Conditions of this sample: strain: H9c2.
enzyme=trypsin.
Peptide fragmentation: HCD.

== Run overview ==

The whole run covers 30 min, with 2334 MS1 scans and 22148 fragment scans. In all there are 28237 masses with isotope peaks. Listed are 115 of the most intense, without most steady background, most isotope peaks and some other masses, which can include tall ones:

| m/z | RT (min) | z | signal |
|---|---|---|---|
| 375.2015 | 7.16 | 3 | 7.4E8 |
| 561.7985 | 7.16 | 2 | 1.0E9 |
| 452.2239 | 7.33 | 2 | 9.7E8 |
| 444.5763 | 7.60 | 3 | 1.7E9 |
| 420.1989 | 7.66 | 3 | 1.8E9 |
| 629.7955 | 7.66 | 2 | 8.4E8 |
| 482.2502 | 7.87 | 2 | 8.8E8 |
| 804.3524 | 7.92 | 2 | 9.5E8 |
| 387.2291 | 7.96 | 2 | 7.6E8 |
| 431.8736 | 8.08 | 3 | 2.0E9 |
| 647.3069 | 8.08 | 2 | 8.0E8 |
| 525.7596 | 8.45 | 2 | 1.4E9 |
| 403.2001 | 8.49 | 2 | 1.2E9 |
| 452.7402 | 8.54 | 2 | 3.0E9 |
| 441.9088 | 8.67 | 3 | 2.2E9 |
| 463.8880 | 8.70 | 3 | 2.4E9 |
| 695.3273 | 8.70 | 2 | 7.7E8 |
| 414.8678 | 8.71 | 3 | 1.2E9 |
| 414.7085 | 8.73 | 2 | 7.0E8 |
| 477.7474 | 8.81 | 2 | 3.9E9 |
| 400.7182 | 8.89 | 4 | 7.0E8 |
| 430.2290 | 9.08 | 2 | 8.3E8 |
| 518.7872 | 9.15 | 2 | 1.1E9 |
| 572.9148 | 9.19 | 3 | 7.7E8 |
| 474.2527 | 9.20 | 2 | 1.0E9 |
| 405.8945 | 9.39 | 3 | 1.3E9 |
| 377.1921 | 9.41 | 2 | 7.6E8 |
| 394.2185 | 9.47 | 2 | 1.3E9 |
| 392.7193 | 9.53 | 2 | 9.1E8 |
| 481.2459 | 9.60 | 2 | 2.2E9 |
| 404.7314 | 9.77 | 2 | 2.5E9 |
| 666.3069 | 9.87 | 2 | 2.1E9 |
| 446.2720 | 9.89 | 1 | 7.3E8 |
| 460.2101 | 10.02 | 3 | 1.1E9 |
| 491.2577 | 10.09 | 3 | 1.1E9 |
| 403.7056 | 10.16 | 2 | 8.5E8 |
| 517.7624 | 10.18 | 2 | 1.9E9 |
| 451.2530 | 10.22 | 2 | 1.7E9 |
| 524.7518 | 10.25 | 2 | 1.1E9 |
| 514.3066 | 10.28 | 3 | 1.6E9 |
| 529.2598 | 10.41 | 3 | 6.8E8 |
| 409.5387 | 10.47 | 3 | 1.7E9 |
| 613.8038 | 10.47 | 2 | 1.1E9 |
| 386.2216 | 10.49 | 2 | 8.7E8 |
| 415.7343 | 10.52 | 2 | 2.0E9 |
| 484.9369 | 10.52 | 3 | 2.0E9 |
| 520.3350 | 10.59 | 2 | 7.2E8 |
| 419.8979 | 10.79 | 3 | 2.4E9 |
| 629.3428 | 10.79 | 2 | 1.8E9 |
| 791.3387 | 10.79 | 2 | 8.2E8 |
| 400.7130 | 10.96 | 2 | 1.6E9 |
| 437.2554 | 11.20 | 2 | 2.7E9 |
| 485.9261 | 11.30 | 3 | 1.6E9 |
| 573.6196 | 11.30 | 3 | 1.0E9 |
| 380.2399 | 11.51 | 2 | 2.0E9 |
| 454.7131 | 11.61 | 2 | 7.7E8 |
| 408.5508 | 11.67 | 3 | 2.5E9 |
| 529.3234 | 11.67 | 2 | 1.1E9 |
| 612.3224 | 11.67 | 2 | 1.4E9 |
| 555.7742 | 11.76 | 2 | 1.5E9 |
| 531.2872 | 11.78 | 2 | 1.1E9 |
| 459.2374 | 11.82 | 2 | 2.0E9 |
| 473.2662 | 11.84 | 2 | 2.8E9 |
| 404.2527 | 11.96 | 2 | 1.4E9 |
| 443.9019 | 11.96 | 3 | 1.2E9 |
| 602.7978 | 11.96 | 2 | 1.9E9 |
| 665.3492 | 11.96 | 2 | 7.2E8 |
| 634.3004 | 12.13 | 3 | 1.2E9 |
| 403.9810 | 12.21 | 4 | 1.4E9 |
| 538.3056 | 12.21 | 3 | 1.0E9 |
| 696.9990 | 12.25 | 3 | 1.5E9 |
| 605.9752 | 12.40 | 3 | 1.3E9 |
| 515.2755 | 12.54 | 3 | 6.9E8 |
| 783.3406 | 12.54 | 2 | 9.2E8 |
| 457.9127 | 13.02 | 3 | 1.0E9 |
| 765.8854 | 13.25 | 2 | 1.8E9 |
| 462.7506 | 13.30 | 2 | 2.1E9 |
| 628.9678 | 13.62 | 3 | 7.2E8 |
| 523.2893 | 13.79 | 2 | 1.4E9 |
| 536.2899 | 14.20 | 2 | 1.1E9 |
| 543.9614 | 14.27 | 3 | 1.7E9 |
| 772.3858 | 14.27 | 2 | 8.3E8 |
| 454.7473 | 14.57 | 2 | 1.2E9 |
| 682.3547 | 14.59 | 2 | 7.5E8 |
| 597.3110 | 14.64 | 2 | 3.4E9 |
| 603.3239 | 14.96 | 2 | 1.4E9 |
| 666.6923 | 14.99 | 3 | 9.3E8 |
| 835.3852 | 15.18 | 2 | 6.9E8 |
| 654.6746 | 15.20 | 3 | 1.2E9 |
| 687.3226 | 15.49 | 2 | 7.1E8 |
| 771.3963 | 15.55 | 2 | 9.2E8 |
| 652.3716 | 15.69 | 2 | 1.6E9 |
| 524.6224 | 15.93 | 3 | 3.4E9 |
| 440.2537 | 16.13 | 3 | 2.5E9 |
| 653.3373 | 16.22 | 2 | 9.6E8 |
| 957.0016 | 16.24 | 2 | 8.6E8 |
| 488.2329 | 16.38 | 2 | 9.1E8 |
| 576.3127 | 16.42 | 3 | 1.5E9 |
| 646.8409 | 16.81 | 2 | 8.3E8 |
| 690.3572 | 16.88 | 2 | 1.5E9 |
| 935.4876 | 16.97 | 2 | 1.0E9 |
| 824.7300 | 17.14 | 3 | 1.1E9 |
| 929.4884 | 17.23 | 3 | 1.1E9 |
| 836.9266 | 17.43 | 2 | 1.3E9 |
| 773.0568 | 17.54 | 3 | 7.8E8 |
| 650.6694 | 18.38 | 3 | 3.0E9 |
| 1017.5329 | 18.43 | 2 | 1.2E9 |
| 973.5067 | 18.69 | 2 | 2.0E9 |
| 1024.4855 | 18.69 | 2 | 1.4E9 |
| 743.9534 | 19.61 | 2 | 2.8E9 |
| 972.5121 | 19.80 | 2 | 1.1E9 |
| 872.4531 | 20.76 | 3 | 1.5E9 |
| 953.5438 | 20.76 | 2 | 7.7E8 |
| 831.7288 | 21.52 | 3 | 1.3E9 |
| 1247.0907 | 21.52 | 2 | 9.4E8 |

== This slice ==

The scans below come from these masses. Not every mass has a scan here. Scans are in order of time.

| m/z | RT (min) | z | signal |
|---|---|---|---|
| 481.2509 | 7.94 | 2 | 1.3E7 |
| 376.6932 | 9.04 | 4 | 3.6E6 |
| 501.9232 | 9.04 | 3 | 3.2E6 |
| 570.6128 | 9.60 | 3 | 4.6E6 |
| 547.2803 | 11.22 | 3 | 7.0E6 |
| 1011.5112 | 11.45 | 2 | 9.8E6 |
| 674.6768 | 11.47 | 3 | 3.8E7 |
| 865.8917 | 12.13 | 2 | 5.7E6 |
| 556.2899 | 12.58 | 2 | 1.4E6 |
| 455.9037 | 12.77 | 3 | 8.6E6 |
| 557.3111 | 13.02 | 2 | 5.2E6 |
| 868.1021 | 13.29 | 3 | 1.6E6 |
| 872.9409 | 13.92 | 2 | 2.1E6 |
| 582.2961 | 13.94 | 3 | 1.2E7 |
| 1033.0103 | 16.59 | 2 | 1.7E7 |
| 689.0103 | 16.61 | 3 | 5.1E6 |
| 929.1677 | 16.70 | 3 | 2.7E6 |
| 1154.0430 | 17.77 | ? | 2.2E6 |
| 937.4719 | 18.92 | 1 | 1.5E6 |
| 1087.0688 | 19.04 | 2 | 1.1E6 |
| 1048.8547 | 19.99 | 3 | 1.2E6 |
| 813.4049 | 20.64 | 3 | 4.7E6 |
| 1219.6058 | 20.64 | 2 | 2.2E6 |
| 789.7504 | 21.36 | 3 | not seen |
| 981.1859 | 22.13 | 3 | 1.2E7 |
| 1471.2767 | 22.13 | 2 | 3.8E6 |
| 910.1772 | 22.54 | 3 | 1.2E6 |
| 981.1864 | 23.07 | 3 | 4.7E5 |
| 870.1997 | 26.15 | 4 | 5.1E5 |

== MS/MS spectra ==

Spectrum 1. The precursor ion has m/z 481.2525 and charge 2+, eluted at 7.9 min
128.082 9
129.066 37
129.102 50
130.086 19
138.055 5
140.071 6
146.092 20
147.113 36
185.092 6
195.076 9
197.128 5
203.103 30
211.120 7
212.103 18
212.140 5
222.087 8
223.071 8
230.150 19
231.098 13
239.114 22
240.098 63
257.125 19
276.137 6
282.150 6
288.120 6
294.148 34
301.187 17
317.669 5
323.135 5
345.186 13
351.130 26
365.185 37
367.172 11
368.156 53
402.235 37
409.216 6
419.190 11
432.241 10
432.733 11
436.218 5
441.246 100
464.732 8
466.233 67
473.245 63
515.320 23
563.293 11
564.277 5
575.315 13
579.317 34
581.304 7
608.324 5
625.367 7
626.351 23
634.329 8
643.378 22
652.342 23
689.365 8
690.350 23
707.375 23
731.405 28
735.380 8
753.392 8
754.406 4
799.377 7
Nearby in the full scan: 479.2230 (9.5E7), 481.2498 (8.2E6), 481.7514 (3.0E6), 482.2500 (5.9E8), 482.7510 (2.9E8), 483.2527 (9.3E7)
Best hit: TEGVSNQVK
Conf.: 90%
Explained peaks: y1-H2O (129.10); y1-NH3 (130.09); y1 (147.11); a2 (203.10); b2 (231.10); b3 (288.12); y5 (575.32); y7 (731.41)
Probably co-isolated: QQQLTAM[+15.9949]K, charge 2, m/z 482.25; its peaks: b2 (257.13); y2 (294.15); y3 (365.19); y4 (466.23); y5 (579.32); y6 (707.38)

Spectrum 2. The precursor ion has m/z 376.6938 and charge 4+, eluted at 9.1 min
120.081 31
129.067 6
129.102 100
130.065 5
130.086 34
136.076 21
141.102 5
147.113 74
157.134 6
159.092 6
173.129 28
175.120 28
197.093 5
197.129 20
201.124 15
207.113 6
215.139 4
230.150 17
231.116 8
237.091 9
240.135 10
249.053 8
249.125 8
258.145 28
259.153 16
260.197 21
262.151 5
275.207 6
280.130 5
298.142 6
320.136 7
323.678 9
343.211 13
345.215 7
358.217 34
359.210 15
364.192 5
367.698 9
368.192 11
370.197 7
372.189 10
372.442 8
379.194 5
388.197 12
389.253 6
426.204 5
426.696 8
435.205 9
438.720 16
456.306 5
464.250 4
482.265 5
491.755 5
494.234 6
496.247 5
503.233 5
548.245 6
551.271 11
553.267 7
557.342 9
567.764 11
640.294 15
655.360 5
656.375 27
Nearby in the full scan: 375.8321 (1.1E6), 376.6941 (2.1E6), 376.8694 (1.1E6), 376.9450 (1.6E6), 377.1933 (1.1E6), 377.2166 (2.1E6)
Best hit: QIKEETEEWRR
Conf.: 99%
Explained peaks: immonium W (159.09); y1 (175.12); y3^2 (259.15); y4^2 (323.68); precursor-H2O^4 (372.19); precursor-NH3^4 (372.44); y5-H2O^2 (379.19); y5^2 (388.20); y6^2 (438.72); b4-NH3 (482.27); b8^2 (494.23); y8^2 (567.76)

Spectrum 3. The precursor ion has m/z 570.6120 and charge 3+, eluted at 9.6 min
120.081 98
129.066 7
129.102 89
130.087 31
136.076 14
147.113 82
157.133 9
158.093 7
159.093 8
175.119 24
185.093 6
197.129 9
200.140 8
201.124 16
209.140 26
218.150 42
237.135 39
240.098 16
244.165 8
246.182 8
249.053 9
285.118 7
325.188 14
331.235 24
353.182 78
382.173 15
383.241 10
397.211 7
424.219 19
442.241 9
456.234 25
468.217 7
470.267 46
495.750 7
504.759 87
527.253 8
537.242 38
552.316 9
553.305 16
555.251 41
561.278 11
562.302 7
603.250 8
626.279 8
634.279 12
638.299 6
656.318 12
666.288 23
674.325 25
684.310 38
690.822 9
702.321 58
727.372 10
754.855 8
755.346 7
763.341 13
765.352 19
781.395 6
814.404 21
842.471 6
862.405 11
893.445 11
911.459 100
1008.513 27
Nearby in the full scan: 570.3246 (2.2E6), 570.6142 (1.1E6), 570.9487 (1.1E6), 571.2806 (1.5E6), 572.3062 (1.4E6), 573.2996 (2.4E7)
Best hit: HVSSGSFPPSTNEHVK
Conf.: 99%
Explained peaks: immonium F (120.08); y1-H2O (129.10); y1-NH3 (130.09); y1 (147.11); int(PS) (185.09); a2 (209.14); b2 (237.14); y2 (246.18); y3 (383.24); y8^2 (456.23); b5 (468.22); y9-H2O^2 (495.75); y9^2 (504.76); b6-H2O (537.24); b6 (555.25); int(PPSTNE) (626.28); int(PSTNEH) (666.29); a7 (674.33); b7-H2O (684.31); b7 (702.32); y6 (727.37); y7 (814.40); y8-H2O (893.45); y8 (911.46); y9 (1008.51)

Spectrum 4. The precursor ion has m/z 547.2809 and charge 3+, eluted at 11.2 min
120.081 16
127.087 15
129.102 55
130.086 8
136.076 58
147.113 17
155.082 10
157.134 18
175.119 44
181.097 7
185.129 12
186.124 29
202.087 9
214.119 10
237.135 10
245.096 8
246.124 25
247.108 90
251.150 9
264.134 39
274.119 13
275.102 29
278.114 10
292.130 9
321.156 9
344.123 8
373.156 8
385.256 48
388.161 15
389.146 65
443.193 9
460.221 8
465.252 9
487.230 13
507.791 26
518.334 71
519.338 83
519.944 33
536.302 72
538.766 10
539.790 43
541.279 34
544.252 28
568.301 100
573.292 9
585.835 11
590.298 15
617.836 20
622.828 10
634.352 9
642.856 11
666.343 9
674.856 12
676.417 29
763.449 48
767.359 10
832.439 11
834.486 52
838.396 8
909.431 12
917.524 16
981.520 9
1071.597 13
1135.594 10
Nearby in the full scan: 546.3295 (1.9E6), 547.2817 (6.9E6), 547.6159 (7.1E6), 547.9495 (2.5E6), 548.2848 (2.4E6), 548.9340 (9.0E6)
Best hit: QYNVGPM[+15.9949]ASKYPLR
Conf.: 99%
Explained peaks: int(GP-CO) (127.09); immonium Y (136.08); int(GP) (155.08); y1 (175.12); int(NV-CO) (186.12); int(NV) (214.12); int(PM[+15.9949]) (245.10); a2 (264.13); b2-H2O (274.12); b2-NH3 (275.10); int(YN) (278.11); b2 (292.13); int(GPM[+15.9949]A) (373.16); y3 (385.26); b3-H2O (388.16); b3-NH3 (389.15); b4-H2O (487.23); y9-CH4SO^2 (507.79); y10-CH4SO^2 (536.30); y9^2 (539.79); precursor-H2O^3 (541.28); b5-H2O (544.25); y10^2 (568.30); y11-CH4SO^2 (585.84); y11^2 (617.84); y12-CH4SO^2 (642.86); y12-NH3^2 (666.34); y12^2 (674.86); y5 (676.42); y6 (763.45); y7 (834.49); y8-CH4SO (917.52); y8 (981.52); y10-CH4SO (1071.60); y10 (1135.59)

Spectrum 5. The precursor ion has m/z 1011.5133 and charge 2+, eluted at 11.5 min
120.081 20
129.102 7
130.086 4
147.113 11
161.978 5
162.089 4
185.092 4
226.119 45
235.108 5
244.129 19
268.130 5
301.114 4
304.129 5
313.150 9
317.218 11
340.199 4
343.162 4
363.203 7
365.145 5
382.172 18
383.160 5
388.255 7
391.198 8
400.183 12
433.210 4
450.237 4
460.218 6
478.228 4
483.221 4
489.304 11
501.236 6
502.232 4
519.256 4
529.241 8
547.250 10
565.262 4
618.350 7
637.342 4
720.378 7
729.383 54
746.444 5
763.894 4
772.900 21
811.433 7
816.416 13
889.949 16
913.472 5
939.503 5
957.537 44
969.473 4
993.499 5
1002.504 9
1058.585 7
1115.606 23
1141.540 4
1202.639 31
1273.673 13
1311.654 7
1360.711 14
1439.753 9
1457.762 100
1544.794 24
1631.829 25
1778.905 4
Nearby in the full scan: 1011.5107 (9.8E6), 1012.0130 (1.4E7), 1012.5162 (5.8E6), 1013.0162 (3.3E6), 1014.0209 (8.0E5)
Best hit: GSVFSSPSASGTPNKETAGLK
Conf.: 99%
Explained peaks: immonium F (120.08); y1-H2O (129.10); y1-NH3 (130.09); y1 (147.11); int(SP) (185.09); b3-H2O (226.12); int(FS) (235.11); b3 (244.13); int(TPN) (313.15); y3 (317.22); int(PNK) (340.20); int(SPSA) (343.16); a4 (363.20); y4 (388.26); b4 (391.20); int(PSASG) (400.18); a5 (450.24); b5-H2O (460.22); b5 (478.23); y5 (489.30); b6-H2O (547.25); b6 (565.26); y6 (618.35); y13^2 (637.34); y15-H2O^2 (720.38); y15^2 (729.38); y7 (746.44); y16-H2O^2 (763.89); y16^2 (772.90); y17^2 (816.42); y18^2 (889.95); y9 (957.54); precursor-H2O^2 (1002.50); y10 (1058.59); y11 (1115.61); y12 (1202.64); y13 (1273.67); y14 (1360.71); y15-H2O (1439.75); y15 (1457.76); y16 (1544.79); y17 (1631.83); y18 (1778.91)

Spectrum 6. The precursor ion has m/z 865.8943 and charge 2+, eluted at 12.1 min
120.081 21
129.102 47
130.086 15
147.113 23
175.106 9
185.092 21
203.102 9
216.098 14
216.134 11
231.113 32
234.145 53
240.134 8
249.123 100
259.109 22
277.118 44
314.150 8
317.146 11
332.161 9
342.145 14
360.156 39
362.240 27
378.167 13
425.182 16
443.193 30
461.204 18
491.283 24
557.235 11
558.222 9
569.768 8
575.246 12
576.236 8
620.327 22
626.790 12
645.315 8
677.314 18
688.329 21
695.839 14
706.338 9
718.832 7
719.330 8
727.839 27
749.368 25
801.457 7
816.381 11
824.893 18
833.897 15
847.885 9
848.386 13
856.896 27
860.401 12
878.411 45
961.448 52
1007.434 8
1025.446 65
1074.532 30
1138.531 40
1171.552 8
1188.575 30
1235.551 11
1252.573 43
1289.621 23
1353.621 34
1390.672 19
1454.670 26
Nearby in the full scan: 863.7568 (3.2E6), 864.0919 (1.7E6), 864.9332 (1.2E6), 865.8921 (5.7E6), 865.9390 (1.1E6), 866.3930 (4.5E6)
Best hit: EFTTNLM[+15.9949]EEEEKSK
Conf.: 99%
Explained peaks: immonium F (120.08); y1-H2O (129.10); y1-NH3 (130.09); y1 (147.11); int(TT-H2O) (185.09); int(TT) (203.10); int(TN) (216.10); y2-H2O (216.13); y2 (234.15); a2 (249.12); b2-H2O (259.11); b2 (277.12); int(TTN) (317.15); b3-H2O (360.16); y3 (362.24); b3 (378.17); b4-H2O (461.20); y4 (491.28); y9^2 (569.77); b5-H2O (575.25); b5-NH3 (576.24); y5 (620.33); y10^2 (626.79); y11-CH4SO^2 (645.32); y11^2 (677.31); b6-H2O (688.33); y12-CH4SO^2 (695.84); b6 (706.34); y12-H2O^2 (718.83); y12-NH3^2 (719.33); y12^2 (727.84); y6 (749.37); precursor-CH4SO^2 (833.90); precursor-H2O^2 (856.90); y7-H2O (860.40); y7 (878.41); y8-CH4SO (961.45); y8-H2O (1007.43); y8 (1025.45); y9-CH4SO (1074.53); y9 (1138.53); y10-CH4SO (1188.58); y10-NH3 (1235.55); y10 (1252.57); y11-CH4SO (1289.62); y11 (1353.62); y12-CH4SO (1390.67); y12 (1454.67)

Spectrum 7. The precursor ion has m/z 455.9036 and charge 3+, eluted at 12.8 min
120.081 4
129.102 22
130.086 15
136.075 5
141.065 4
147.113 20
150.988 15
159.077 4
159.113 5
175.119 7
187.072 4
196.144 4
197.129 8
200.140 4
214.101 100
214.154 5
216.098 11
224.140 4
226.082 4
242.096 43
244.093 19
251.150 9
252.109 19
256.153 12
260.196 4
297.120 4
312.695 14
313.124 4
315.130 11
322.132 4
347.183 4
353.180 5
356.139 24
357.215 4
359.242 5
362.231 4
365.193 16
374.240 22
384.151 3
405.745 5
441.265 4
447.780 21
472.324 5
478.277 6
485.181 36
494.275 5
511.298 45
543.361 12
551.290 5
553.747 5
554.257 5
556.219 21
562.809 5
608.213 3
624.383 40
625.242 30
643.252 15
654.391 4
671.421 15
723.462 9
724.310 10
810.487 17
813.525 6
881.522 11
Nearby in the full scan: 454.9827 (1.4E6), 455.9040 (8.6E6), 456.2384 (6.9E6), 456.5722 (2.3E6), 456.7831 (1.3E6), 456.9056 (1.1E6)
Best hit: unknown

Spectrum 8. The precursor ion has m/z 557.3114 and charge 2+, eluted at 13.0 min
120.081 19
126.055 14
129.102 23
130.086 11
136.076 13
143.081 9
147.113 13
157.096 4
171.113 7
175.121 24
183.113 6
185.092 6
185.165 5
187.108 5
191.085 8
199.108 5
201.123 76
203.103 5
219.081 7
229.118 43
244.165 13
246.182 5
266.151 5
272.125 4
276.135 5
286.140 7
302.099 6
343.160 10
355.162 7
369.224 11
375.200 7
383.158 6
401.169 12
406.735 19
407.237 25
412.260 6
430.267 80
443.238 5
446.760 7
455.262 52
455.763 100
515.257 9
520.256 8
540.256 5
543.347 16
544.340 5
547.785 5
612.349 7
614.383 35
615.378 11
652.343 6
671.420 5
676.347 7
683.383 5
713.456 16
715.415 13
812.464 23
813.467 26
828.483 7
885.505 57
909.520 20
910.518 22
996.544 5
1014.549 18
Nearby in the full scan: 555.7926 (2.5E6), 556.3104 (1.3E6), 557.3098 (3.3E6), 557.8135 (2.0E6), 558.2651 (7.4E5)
Best hit: VEGDVALPSVK
Conf.: 99%
Explained peaks: y1-H2O (129.10); y1-NH3 (130.09); y1 (147.11); int(PS-CO) (157.10); int(VA) (171.11); int(PS) (185.09); int(SV) (187.11); a2 (201.12); b2 (229.12); y2 (246.18); int(GDV) (272.13); b3 (286.14); int(EGD) (302.10); int(GDVA) (343.16); b4-H2O (383.16); b4 (401.17); y4-H2O (412.26); y4 (430.27); y5 (543.35); y6 (614.38); y7 (713.46); y8 (828.48); y9 (885.51); y10-H2O (996.54); y10 (1014.55)

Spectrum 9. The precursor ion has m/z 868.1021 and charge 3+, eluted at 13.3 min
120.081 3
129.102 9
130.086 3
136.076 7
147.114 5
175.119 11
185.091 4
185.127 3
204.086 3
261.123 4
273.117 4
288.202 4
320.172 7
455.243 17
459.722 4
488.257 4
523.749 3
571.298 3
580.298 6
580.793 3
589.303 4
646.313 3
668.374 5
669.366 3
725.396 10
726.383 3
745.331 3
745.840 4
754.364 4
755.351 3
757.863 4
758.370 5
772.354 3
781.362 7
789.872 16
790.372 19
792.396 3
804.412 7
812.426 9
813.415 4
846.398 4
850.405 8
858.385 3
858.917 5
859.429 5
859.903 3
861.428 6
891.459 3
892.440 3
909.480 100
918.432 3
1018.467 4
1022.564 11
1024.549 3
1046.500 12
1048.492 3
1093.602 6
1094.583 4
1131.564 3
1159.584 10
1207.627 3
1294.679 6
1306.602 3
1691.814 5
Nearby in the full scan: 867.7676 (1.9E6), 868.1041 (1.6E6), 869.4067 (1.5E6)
Best hit: RYPATGTNGQLM[+15.9949]SNALPSGPGPELR picked at isotope +2
Conf.: 99%
Explained peaks: immonium Y (136.08); y1 (175.12); int(PS) (185.09); int(AL) (185.13); int(YP) (261.12); int(GTN) (273.12); y2 (288.20); b2 (320.17); y9^2 (455.24); b9^2 (459.72); b4 (488.26); b10^2 (523.75); b5-H2O (571.30); b11^2 (580.30); b5 (589.30); y6 (668.37); y7 (725.40); b14-NH3^2 (745.84); b14^2 (754.36); b15-NH3^2 (781.36); b15^2 (789.87); b15^2 iso1 (790.37); y8 (812.43); b16^2 (846.40); b8 (861.43); y9-H2O (891.46); y9-NH3 (892.44); y9 (909.48); b9 (918.43); y10 (1022.56); b10 (1046.50); y21-NH3^2 (1048.49); y11 (1093.60); b11 (1159.58); y12 (1207.63); y13 (1294.68); b12 (1306.60); b16 (1691.81)

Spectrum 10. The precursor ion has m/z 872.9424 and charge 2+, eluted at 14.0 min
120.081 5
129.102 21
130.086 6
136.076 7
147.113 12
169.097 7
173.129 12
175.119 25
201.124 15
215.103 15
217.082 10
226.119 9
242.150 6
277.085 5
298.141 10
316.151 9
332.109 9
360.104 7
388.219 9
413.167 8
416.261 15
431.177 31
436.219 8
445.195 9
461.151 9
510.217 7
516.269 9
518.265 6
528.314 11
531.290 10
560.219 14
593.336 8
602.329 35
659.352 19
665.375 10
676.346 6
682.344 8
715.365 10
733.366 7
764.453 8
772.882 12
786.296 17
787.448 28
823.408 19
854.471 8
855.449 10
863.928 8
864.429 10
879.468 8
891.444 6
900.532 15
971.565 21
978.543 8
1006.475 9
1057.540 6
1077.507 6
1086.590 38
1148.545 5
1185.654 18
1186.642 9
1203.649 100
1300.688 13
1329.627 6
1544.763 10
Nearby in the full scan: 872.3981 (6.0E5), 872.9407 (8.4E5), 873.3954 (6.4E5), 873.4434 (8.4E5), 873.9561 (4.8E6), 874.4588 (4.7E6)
Best hit: VTDEDVDALKQDLQR
Conf.: 99%
Explained peaks: a2 (173.13); y1 (175.12); b2 (201.12); int(DV) (215.10); int(TD) (217.08); int(LQ) (242.15); b3-H2O (298.14); b3 (316.15); int(DED) (360.10); y3 (416.26); b4 (445.20); int(TDED) (461.15); y4 (531.29); b5 (560.22); y10^2 (593.34); y5 (659.35); y12^2 (715.37); y13^2 (772.88); y6 (787.45); y14^2 (823.41); precursor-H2O^2 (863.93); precursor-NH3^2 (864.43); y7 (900.53); y8 (971.57); y9 (1086.59); y10 (1185.65); y11 (1300.69); b12 (1329.63); y13 (1544.76)

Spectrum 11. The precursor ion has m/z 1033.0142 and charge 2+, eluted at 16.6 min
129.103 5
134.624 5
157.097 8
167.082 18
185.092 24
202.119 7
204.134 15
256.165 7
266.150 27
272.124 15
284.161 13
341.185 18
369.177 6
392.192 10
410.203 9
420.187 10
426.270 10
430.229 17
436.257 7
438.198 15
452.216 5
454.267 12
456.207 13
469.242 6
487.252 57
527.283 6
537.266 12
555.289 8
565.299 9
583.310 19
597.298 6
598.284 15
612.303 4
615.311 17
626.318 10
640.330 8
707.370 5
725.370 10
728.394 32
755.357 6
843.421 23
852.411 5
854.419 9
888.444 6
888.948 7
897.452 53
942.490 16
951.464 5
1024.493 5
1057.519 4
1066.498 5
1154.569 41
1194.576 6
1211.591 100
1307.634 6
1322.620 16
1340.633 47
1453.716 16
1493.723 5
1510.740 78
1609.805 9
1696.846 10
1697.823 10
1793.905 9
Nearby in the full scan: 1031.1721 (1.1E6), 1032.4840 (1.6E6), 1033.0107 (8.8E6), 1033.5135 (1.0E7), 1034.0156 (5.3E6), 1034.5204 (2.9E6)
Best hit: GDVPSVGLEGPDVDLQGPEGK
Conf.: 99%
Explained peaks: y1-H2O (129.10); int(VG) (157.10); int(PS-H2O) (167.08); int(PS) (185.09); y2 (204.13); int(VPS-H2O) (266.15); b3 (272.12); int(VPS) (284.16); a4 (341.19); b4 (369.18); y4 (430.23); b5-H2O (438.20); int(PSVGL) (454.27); b5 (456.21); y5-H2O (469.24); y5 (487.25); b6-H2O (537.27); int(PSVGLE) (583.31); y6-H2O (597.30); y6-NH3 (598.28); b7 (612.30); y6 (615.31); b8-H2O (707.37); y7 (728.39); y8 (843.42); b9 (854.42); y18-H2O^2 (888.44); y18-H2O^2 iso1 (888.95); y18^2 (897.45); y9 (942.49); precursor-NH3^2 (1024.49); y10 (1057.52); y11 (1154.57); y12 (1211.59); y13-H2O (1322.62); y13 (1340.63); y14 (1453.72); y15-NH3 (1493.72); y15 (1510.74); y16 (1609.81); y17 (1696.85); y18 (1793.91)

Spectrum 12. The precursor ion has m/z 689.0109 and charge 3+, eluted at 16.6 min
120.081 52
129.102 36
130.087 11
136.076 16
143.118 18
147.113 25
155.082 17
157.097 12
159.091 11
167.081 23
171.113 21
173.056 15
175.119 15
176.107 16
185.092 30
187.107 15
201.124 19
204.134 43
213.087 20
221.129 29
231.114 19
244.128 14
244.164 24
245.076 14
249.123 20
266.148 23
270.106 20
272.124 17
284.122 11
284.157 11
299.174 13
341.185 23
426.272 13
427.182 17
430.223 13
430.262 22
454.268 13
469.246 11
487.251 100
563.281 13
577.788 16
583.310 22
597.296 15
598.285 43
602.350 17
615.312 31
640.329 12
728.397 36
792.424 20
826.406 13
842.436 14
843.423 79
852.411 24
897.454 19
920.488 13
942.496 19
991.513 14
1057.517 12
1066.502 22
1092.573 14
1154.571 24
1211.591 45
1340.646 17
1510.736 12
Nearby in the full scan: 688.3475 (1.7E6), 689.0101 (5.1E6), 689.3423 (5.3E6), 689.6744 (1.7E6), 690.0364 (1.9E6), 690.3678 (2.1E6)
Same neutral mass as scan 11, at another charge and at about the same time. The peaks in common include scan 11's y8, y9, y10, y11, y12, y13, y15 and y18^2.
Best hit: GDVPSVGLEGPDVDLQGPEGK
Conf.: 99%
Explained peaks: y1-H2O (129.10); y1-NH3 (130.09); int(GL-CO) (143.12); y1 (147.11); int(GP) (155.08); int(VG) (157.10); int(PS-H2O) (167.08); int(GL) (171.11); b2 (173.06); int(PS) (185.09); y2-NH3 (187.11); y2 (204.13); int(PD) (213.09); y5^2 (244.13); int(GPD) (270.11); b3 (272.12); int(EGP) (284.12); int(LQG) (299.17); int(PSVG) (341.19); int(PDVD) (427.18); int(PSVGL) (454.27); y5-H2O (469.25); y5 (487.25); y11^2 (577.79); int(PSVGLE) (583.31); y6-H2O (597.30); y6-NH3 (598.29); y6 (615.31); y7 (728.40); y8 (843.42); y18^2 (897.45); y9 (942.50); y10 (1057.52); y11 (1154.57); y12 (1211.59); y13 (1340.65); y15 (1510.74)

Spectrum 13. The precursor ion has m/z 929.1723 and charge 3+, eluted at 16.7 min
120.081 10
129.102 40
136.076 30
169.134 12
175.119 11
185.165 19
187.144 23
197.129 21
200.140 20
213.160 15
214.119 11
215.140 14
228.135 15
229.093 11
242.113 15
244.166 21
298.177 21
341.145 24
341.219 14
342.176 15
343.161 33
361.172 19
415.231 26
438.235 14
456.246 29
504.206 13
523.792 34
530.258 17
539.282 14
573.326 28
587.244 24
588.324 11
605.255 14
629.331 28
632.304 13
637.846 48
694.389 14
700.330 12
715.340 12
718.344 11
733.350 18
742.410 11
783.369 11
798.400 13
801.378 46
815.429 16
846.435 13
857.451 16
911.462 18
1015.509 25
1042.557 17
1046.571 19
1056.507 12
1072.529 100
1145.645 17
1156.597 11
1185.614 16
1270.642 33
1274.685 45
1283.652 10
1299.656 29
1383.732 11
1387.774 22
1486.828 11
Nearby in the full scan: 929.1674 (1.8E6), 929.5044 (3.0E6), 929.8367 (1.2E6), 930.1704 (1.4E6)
Best hit: VLQVLHQNNVELVNIGGTDIVDGNPK
Conf.: 99%
Explained peaks: y1-H2O (129.10); a2 (185.17); int(QV-CO) (200.14); b2 (213.16); int(NV) (214.12); int(QV) (228.14); int(NN) (229.09); y2 (244.17); b3 (341.22); int(NIGG) (342.18); int(NVE) (343.16); y4 (415.23); int(NVEL) (456.25); b9^2 (523.79); y5 (530.26); b10^2 (573.33); y6 (629.33); b11^2 (637.85); b12^2 (694.39); y7 (742.41); y10 (1015.51); b9 (1046.57); y11 (1072.53); b10 (1145.65); y12 (1185.61); b11 (1274.69); y13 (1299.66); b12 (1387.77); b13 (1486.83)

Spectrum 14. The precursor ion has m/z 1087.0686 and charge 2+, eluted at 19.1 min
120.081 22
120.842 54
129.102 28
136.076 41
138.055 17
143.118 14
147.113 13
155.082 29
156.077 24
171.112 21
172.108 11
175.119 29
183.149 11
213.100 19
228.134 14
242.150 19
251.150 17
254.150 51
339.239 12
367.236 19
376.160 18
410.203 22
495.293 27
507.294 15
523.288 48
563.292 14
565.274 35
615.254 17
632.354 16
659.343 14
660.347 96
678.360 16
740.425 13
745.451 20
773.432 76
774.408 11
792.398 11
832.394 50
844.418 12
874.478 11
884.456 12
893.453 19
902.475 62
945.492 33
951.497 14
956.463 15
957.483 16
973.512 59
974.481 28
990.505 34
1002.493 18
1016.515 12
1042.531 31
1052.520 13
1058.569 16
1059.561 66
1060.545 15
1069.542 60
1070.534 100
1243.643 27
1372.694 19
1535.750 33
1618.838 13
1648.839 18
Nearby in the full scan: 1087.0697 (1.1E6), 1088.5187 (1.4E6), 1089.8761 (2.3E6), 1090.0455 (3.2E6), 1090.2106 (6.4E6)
Best hit: GLTPGVIYEGQLISIQQYGH
Conf.: 99%
Explained peaks: immonium Y (136.08); a2 (143.12); y1 (156.08); b2 (171.11); y2 (213.10); b3-H2O (254.15); int(PGVI) (367.24); y3 (376.16); b6-H2O (507.29); y5-NH3 (615.25); int(PGVIYE) (659.34); y7 (832.39); y8 (945.49); y17^2 (951.50); y9 (1058.57); y11 (1243.64); y12 (1372.69); y13 (1535.75); y14 (1648.84)

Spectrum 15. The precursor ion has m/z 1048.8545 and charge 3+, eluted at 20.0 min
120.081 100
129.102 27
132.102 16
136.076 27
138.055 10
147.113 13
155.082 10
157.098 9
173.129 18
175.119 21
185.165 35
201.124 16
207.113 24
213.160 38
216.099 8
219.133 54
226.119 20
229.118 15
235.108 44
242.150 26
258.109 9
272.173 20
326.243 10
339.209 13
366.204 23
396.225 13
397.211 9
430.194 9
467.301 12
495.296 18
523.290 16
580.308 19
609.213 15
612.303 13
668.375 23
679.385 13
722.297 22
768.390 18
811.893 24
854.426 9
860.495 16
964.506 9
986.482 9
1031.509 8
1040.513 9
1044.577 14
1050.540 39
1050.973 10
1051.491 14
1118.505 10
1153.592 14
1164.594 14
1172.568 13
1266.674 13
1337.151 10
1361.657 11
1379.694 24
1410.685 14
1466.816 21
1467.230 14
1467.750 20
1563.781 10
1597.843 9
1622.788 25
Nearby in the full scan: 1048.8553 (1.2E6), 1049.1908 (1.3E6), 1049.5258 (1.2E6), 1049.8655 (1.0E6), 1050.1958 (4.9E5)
Best hit: IVLFDTLLEEYSVPNKDNQEEPGLEPR
Conf.: 90%
Explained peaks: immonium F (120.08); immonium Y (136.08); y1 (175.12); a2 (185.17); b2 (213.16); y2 (272.17); b3 (326.24); int(EPGL) (397.21); y6 (668.38); y14^2 (811.89); y17^2 (986.48); y14 (1622.79)

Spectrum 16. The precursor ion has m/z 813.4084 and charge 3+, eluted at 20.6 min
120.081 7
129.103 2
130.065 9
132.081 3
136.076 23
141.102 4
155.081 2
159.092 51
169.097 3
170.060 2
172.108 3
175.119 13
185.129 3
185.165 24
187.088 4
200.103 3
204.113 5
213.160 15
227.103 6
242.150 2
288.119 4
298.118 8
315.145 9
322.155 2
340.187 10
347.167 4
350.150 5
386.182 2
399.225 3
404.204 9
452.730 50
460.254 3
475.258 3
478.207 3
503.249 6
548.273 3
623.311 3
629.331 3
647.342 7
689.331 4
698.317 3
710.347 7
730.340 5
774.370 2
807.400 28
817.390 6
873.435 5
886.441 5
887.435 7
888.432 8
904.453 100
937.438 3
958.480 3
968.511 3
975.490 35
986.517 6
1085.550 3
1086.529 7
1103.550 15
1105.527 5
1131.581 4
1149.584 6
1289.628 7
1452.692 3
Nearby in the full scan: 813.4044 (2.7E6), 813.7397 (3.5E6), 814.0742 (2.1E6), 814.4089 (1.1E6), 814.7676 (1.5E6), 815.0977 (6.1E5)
Best hit: LVADTFPELYWQAPPSYLGDR
Conf.: 99%
Explained peaks: immonium F (120.08); immonium Y (136.08); int(AP-CO) (141.10); immonium W (159.09); int(AP) (169.10); int(QA-CO) (172.11); y1 (175.12); a2 (185.17); int(QA) (200.10); b2 (213.16); int(PE) (227.10); int(ADT) (288.12); int(WQ) (315.15); int(YW-CO) (322.16); int(PEL) (340.19); y3 (347.17); int(YW) (350.15); int(WQA) (386.18); b4 (399.23); y7^2 (404.20); y8^2 (452.73); y4 (460.25); int(YWQ) (478.21); int(PELY) (503.25); y5 (623.31); b6-H2O (629.33); b6 (647.34); int(PELYW) (689.33); y6 (710.35); y7 (807.40); int(PELYWQ) (817.39); b8 (873.44); y8-H2O (886.44); y8 (904.45); b9-H2O (968.51); y9 (975.49); b9 (986.52); y10-NH3 (1086.53); y10 (1103.55); b10-H2O (1131.58); b10 (1149.58); y11 (1289.63); y12 (1452.69)

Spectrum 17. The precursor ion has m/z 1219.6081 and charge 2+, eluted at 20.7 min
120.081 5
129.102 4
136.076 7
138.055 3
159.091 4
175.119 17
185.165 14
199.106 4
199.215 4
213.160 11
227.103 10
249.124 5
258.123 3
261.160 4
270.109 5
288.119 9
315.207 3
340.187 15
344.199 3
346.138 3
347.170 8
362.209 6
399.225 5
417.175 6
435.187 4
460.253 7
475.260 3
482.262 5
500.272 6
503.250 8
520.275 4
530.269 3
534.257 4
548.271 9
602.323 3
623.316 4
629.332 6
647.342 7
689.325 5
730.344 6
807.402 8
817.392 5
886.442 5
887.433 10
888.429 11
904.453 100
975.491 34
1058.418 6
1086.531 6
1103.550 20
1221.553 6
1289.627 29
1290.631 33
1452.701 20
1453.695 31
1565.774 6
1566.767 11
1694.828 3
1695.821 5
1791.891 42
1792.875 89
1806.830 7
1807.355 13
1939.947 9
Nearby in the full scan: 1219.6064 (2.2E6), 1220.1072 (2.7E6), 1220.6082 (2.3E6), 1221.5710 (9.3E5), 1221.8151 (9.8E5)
The same neutral mass as scan 16, at another charge and at about the same time. The peaks in common include scan 16's y4, y5, y7, y8, y9, y10, y11 and y12.
Best hit: LVADTFPELYWQAPPSYLGDR
Conf.: 99%
Explained peaks: immonium F (120.08); immonium Y (136.08); immonium W (159.09); y1 (175.12); a2 (185.17); int(PE-CO) (199.11); b2 (213.16); int(PE) (227.10); int(TF) (249.12); int(ADT-H2O) (270.11); int(ADT) (288.12); int(PEL) (340.19); y3 (347.17); b4 (399.23); int(ADTF) (435.19); y4 (460.25); b5-H2O (482.26); b5 (500.27); int(PELY) (503.25); y5 (623.32); b6-H2O (629.33); b6 (647.34); y7 (807.40); int(PELYWQ) (817.39); y8-H2O (886.44); y8-NH3 (887.43); y8 (904.45); y9 (975.49); y10-NH3 (1086.53); y10 (1103.55); y11 (1289.63); y11 iso1 (1290.63); y12 (1452.70); y12 iso1 (1453.70); y13 (1565.77); y13 iso1 (1566.77); y14 (1694.83); y14 iso1 (1695.82); y15 (1791.89)

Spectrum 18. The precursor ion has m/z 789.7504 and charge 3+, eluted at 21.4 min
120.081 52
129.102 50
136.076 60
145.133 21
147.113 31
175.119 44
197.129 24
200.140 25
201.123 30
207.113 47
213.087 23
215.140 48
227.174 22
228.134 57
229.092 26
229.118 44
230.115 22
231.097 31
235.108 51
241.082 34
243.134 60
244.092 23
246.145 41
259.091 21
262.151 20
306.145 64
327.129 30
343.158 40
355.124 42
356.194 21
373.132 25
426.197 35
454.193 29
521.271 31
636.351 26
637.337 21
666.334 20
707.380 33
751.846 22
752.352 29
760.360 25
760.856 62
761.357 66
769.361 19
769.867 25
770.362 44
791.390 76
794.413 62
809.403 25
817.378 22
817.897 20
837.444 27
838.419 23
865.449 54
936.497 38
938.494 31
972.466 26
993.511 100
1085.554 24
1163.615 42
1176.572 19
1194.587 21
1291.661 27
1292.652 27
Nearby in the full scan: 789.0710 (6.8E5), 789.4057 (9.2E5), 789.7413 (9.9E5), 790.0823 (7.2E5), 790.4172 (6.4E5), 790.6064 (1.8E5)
Best hit: SFAVGTLAESIQGLGAASAQFVSR
Conf.: 99%
Explained peaks: immonium F (120.08); y1 (175.12); a2 (207.11); int(AVG) (228.13); int(AAS) (230.12); b2 (235.11); y2 (262.15); b3 (306.15); int(QGLG) (356.19); y5 (636.35); y13-H2O^2 (637.34); y6 (707.38); y7 (794.41); y17-H2O^2 (837.44); y8 (865.45); y9 (936.50); y10 (993.51); y12 (1163.62); y13 (1291.66)

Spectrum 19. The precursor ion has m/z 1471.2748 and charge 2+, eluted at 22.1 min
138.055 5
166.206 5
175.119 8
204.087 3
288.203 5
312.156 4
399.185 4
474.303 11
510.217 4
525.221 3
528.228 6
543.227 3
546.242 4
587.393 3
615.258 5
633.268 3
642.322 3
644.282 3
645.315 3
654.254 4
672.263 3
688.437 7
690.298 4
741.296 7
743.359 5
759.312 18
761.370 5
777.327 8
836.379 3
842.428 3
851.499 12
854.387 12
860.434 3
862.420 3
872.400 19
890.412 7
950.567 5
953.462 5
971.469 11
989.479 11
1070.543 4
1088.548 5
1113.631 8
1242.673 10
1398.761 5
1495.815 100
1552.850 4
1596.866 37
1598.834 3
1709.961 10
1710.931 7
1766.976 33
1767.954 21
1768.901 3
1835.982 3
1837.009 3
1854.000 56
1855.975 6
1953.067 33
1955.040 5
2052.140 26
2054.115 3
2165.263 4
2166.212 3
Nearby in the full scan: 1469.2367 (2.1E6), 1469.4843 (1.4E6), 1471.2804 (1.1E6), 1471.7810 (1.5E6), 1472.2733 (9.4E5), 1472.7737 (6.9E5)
Best hit: EVTSESGSIVVSGLTPGVEYVYTISVLR
Conf.: 99%
Explained peaks: y1 (175.12); y2 (288.20); b3-H2O (312.16); b4-H2O (399.19); y4 (474.30); b5-H2O (528.23); b5 (546.24); y5 (587.39); b6-H2O (615.26); b6 (633.27); y6 (688.44); b7 (690.30); b8-H2O (759.31); b8 (777.33); y7 (851.50); a9 (862.42); b9-H2O (872.40); b9 (890.41); y8 (950.57); b10-H2O (971.47); b10 (989.48); b11-H2O (1070.54); b11 (1088.55); y9 (1113.63); y10 (1242.67); y12 (1398.76); y13 (1495.82); y14 (1596.87); y15 (1709.96); y16 (1766.98); y17-H2O (1835.98); y17 (1854.00); y18 (1953.07); y19 (2052.14)

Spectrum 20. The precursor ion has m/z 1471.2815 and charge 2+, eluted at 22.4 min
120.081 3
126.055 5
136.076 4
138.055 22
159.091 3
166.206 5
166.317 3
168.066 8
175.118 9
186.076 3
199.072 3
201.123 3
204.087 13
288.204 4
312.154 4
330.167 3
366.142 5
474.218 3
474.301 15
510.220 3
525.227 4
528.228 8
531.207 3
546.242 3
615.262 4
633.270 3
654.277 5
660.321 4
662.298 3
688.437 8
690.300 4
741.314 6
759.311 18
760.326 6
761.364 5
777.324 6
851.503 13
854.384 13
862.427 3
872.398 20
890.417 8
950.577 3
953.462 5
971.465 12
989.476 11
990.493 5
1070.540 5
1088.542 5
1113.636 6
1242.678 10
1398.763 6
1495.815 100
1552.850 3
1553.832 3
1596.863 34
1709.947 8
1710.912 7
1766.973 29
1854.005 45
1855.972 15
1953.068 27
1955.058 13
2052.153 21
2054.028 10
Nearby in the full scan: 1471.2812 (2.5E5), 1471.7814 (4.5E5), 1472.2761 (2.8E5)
Same precursor as scan 19 and at about the same time. The peaks in common include scan 19's y12, y13, y14, y15, y16, y17, y18 and y19.
Best hit: EVTSESGSIVVSGLTPGVEYVYTISVLR
Conf.: 99%
Explained peaks: immonium Y (136.08); y1 (175.12); a2 (201.12); y2 (288.20); b3-H2O (312.15); b3 (330.17); y4 (474.30); b5-H2O (528.23); b5 (546.24); b6-H2O (615.26); b6 (633.27); a7 (662.30); y6 (688.44); b7 (690.30); b8-H2O (759.31); b8 (777.32); y7 (851.50); b9-H2O (872.40); b9 (890.42); y8 (950.58); b10-H2O (971.47); b10 (989.48); b11-H2O (1070.54); b11 (1088.54); y9 (1113.64); y10 (1242.68); y12 (1398.76); y13 (1495.82); y14 (1596.86); y15 (1709.95); y16 (1766.97); y17 (1854.01); y18 (1953.07); y19 (2052.15)

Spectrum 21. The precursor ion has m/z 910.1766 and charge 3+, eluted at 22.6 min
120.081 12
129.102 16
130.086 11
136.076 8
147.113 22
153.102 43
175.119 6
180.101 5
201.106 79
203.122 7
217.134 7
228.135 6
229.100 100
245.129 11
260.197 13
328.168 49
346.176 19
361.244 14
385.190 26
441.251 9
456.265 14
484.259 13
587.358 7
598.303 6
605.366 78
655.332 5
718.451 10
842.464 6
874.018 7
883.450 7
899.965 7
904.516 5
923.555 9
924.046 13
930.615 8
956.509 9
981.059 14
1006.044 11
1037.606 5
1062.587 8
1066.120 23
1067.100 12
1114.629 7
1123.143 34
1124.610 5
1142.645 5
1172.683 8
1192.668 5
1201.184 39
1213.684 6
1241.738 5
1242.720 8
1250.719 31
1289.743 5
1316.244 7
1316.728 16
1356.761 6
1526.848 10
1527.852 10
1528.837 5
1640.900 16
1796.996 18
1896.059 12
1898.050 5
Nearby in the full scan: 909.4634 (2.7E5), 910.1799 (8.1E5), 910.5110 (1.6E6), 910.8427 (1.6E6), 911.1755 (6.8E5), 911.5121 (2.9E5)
Best hit: unknown

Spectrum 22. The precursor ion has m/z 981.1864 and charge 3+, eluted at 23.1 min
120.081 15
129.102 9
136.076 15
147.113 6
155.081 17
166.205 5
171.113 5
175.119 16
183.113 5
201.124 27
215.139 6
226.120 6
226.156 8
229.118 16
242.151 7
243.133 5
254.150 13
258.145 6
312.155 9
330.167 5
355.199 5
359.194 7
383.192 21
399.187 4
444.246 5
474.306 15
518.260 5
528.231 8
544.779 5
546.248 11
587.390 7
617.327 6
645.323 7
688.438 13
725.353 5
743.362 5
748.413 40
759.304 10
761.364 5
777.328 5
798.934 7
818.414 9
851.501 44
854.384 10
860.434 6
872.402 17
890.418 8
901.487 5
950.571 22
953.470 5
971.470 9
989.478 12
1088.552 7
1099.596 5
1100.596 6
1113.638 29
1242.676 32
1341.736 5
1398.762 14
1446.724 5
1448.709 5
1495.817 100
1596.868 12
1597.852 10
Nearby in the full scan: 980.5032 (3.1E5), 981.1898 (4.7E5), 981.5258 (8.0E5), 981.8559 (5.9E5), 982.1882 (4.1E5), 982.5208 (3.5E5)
Same neutral mass as scan 19, at another charge. Recurring here: that scan's y6, y7, y8, y9, y10, y12, y13 and y14.
Best hit: EVTSESGSIVVSGLTPGVEYVYTISVLR
Conf.: 99%
Explained peaks: immonium Y (136.08); int(PG) (155.08); int(GL) (171.11); y1 (175.12); a2 (201.12); int(LT) (215.14); b2 (229.12); int(PGV) (254.15); int(GSI) (258.15); b3-H2O (312.16); b3 (330.17); int(TPGV) (355.20); int(SGLT) (359.19); int(PGVE) (383.19); b4-H2O (399.19); y4 (474.31); b5-H2O (528.23); b5 (546.25); y5 (587.39); int(PGVEYV) (645.32); y6 (688.44); y13^2 (748.41); b8 (777.33); y14^2 (798.93); y7 (851.50); b9-H2O (872.40); b9 (890.42); y8 (950.57); b10-H2O (971.47); b10 (989.48); b11 (1088.55); y9 (1113.64); y10 (1242.68); y11 (1341.74); y12 (1398.76); b15 (1446.72); y13 (1495.82); y14 (1596.87)

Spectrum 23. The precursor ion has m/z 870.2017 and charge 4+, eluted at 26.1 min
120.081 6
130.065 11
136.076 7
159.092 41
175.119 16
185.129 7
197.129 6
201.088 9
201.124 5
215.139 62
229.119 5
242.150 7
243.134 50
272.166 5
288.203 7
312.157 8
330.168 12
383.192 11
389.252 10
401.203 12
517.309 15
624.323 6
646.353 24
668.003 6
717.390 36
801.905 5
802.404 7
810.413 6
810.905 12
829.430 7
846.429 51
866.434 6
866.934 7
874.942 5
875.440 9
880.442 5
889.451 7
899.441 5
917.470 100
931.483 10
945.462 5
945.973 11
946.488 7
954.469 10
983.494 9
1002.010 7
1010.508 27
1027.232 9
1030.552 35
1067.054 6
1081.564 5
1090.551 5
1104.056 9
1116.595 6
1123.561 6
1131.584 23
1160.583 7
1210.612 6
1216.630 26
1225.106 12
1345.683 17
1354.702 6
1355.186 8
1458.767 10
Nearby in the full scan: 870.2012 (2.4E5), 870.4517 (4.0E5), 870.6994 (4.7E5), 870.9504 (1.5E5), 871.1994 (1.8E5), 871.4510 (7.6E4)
Best hit: LESALQQAEEFHSVVHTLLEWLAEAEQTLR
Conf.: 99%
Explained peaks: immonium F (120.08); immonium W (159.09); y1 (175.12); int(AL) (185.13); int(AE) (201.09); a2 (215.14); int(LQ) (242.15); b2 (243.13); y2 (288.20); b3-H2O (312.16); b3 (330.17); b4-H2O (383.19); y3 (389.25); b4 (401.20); y4 (517.31); y5 (646.35); y6 (717.39); y7 (846.43); y8 (917.47); b17-NH3^2 (945.46); y16-NH3^2 (946.49); b18-NH3^2 (1002.01); b18^2 (1010.51); y9 (1030.55); b19^2 (1067.05); y19^2 (1116.60); b20^2 (1131.58); y10 (1216.63); y11 (1345.68); y23^2 (1354.70); y12 (1458.77)

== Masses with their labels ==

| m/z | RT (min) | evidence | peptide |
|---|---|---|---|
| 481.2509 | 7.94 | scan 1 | TEGVSNQVK |
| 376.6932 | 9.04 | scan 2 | QIKEETEEWRR |
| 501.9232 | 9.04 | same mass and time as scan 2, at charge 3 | QIKEETEEWRR |
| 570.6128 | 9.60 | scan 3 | HVSSGSFPPSTNEHVK |
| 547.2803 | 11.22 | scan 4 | QYNVGPM[+15.9949]ASKYPLR |
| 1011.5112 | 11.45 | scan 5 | GSVFSSPSASGTPNKETAGLK |
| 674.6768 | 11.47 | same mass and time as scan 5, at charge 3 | GSVFSSPSASGTPNKETAGLK |
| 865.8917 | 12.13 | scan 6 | EFTTNLM[+15.9949]EEEEKSK |
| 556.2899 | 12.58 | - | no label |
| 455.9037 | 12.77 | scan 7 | no label |
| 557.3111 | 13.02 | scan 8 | VEGDVALPSVK |
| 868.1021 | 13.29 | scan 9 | RYPATGTNGQLM[+15.9949]SNALPSGPGPELR picked at isotope +2 |
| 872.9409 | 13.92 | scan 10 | VTDEDVDALKQDLQR |
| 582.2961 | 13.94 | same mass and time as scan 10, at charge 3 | VTDEDVDALKQDLQR |
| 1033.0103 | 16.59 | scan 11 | GDVPSVGLEGPDVDLQGPEGK |
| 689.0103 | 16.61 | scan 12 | GDVPSVGLEGPDVDLQGPEGK |
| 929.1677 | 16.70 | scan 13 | VLQVLHQNNVELVNIGGTDIVDGNPK |
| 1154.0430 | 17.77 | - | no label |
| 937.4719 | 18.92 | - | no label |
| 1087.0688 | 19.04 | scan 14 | GLTPGVIYEGQLISIQQYGH |
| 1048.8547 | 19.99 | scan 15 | IVLFDTLLEEYSVPNKDNQEEPGLEPR |
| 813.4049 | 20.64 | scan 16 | LVADTFPELYWQAPPSYLGDR |
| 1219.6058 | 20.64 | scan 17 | LVADTFPELYWQAPPSYLGDR |
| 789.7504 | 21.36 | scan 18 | SFAVGTLAESIQGLGAASAQFVSR |
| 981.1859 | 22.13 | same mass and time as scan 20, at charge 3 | EVTSESGSIVVSGLTPGVEYVYTISVLR |
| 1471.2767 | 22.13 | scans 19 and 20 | EVTSESGSIVVSGLTPGVEYVYTISVLR |
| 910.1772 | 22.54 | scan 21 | no label |
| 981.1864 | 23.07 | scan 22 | EVTSESGSIVVSGLTPGVEYVYTISVLR |
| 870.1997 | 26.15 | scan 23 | LESALQQAEEFHSVVHTLLEWLAEAEQTLR |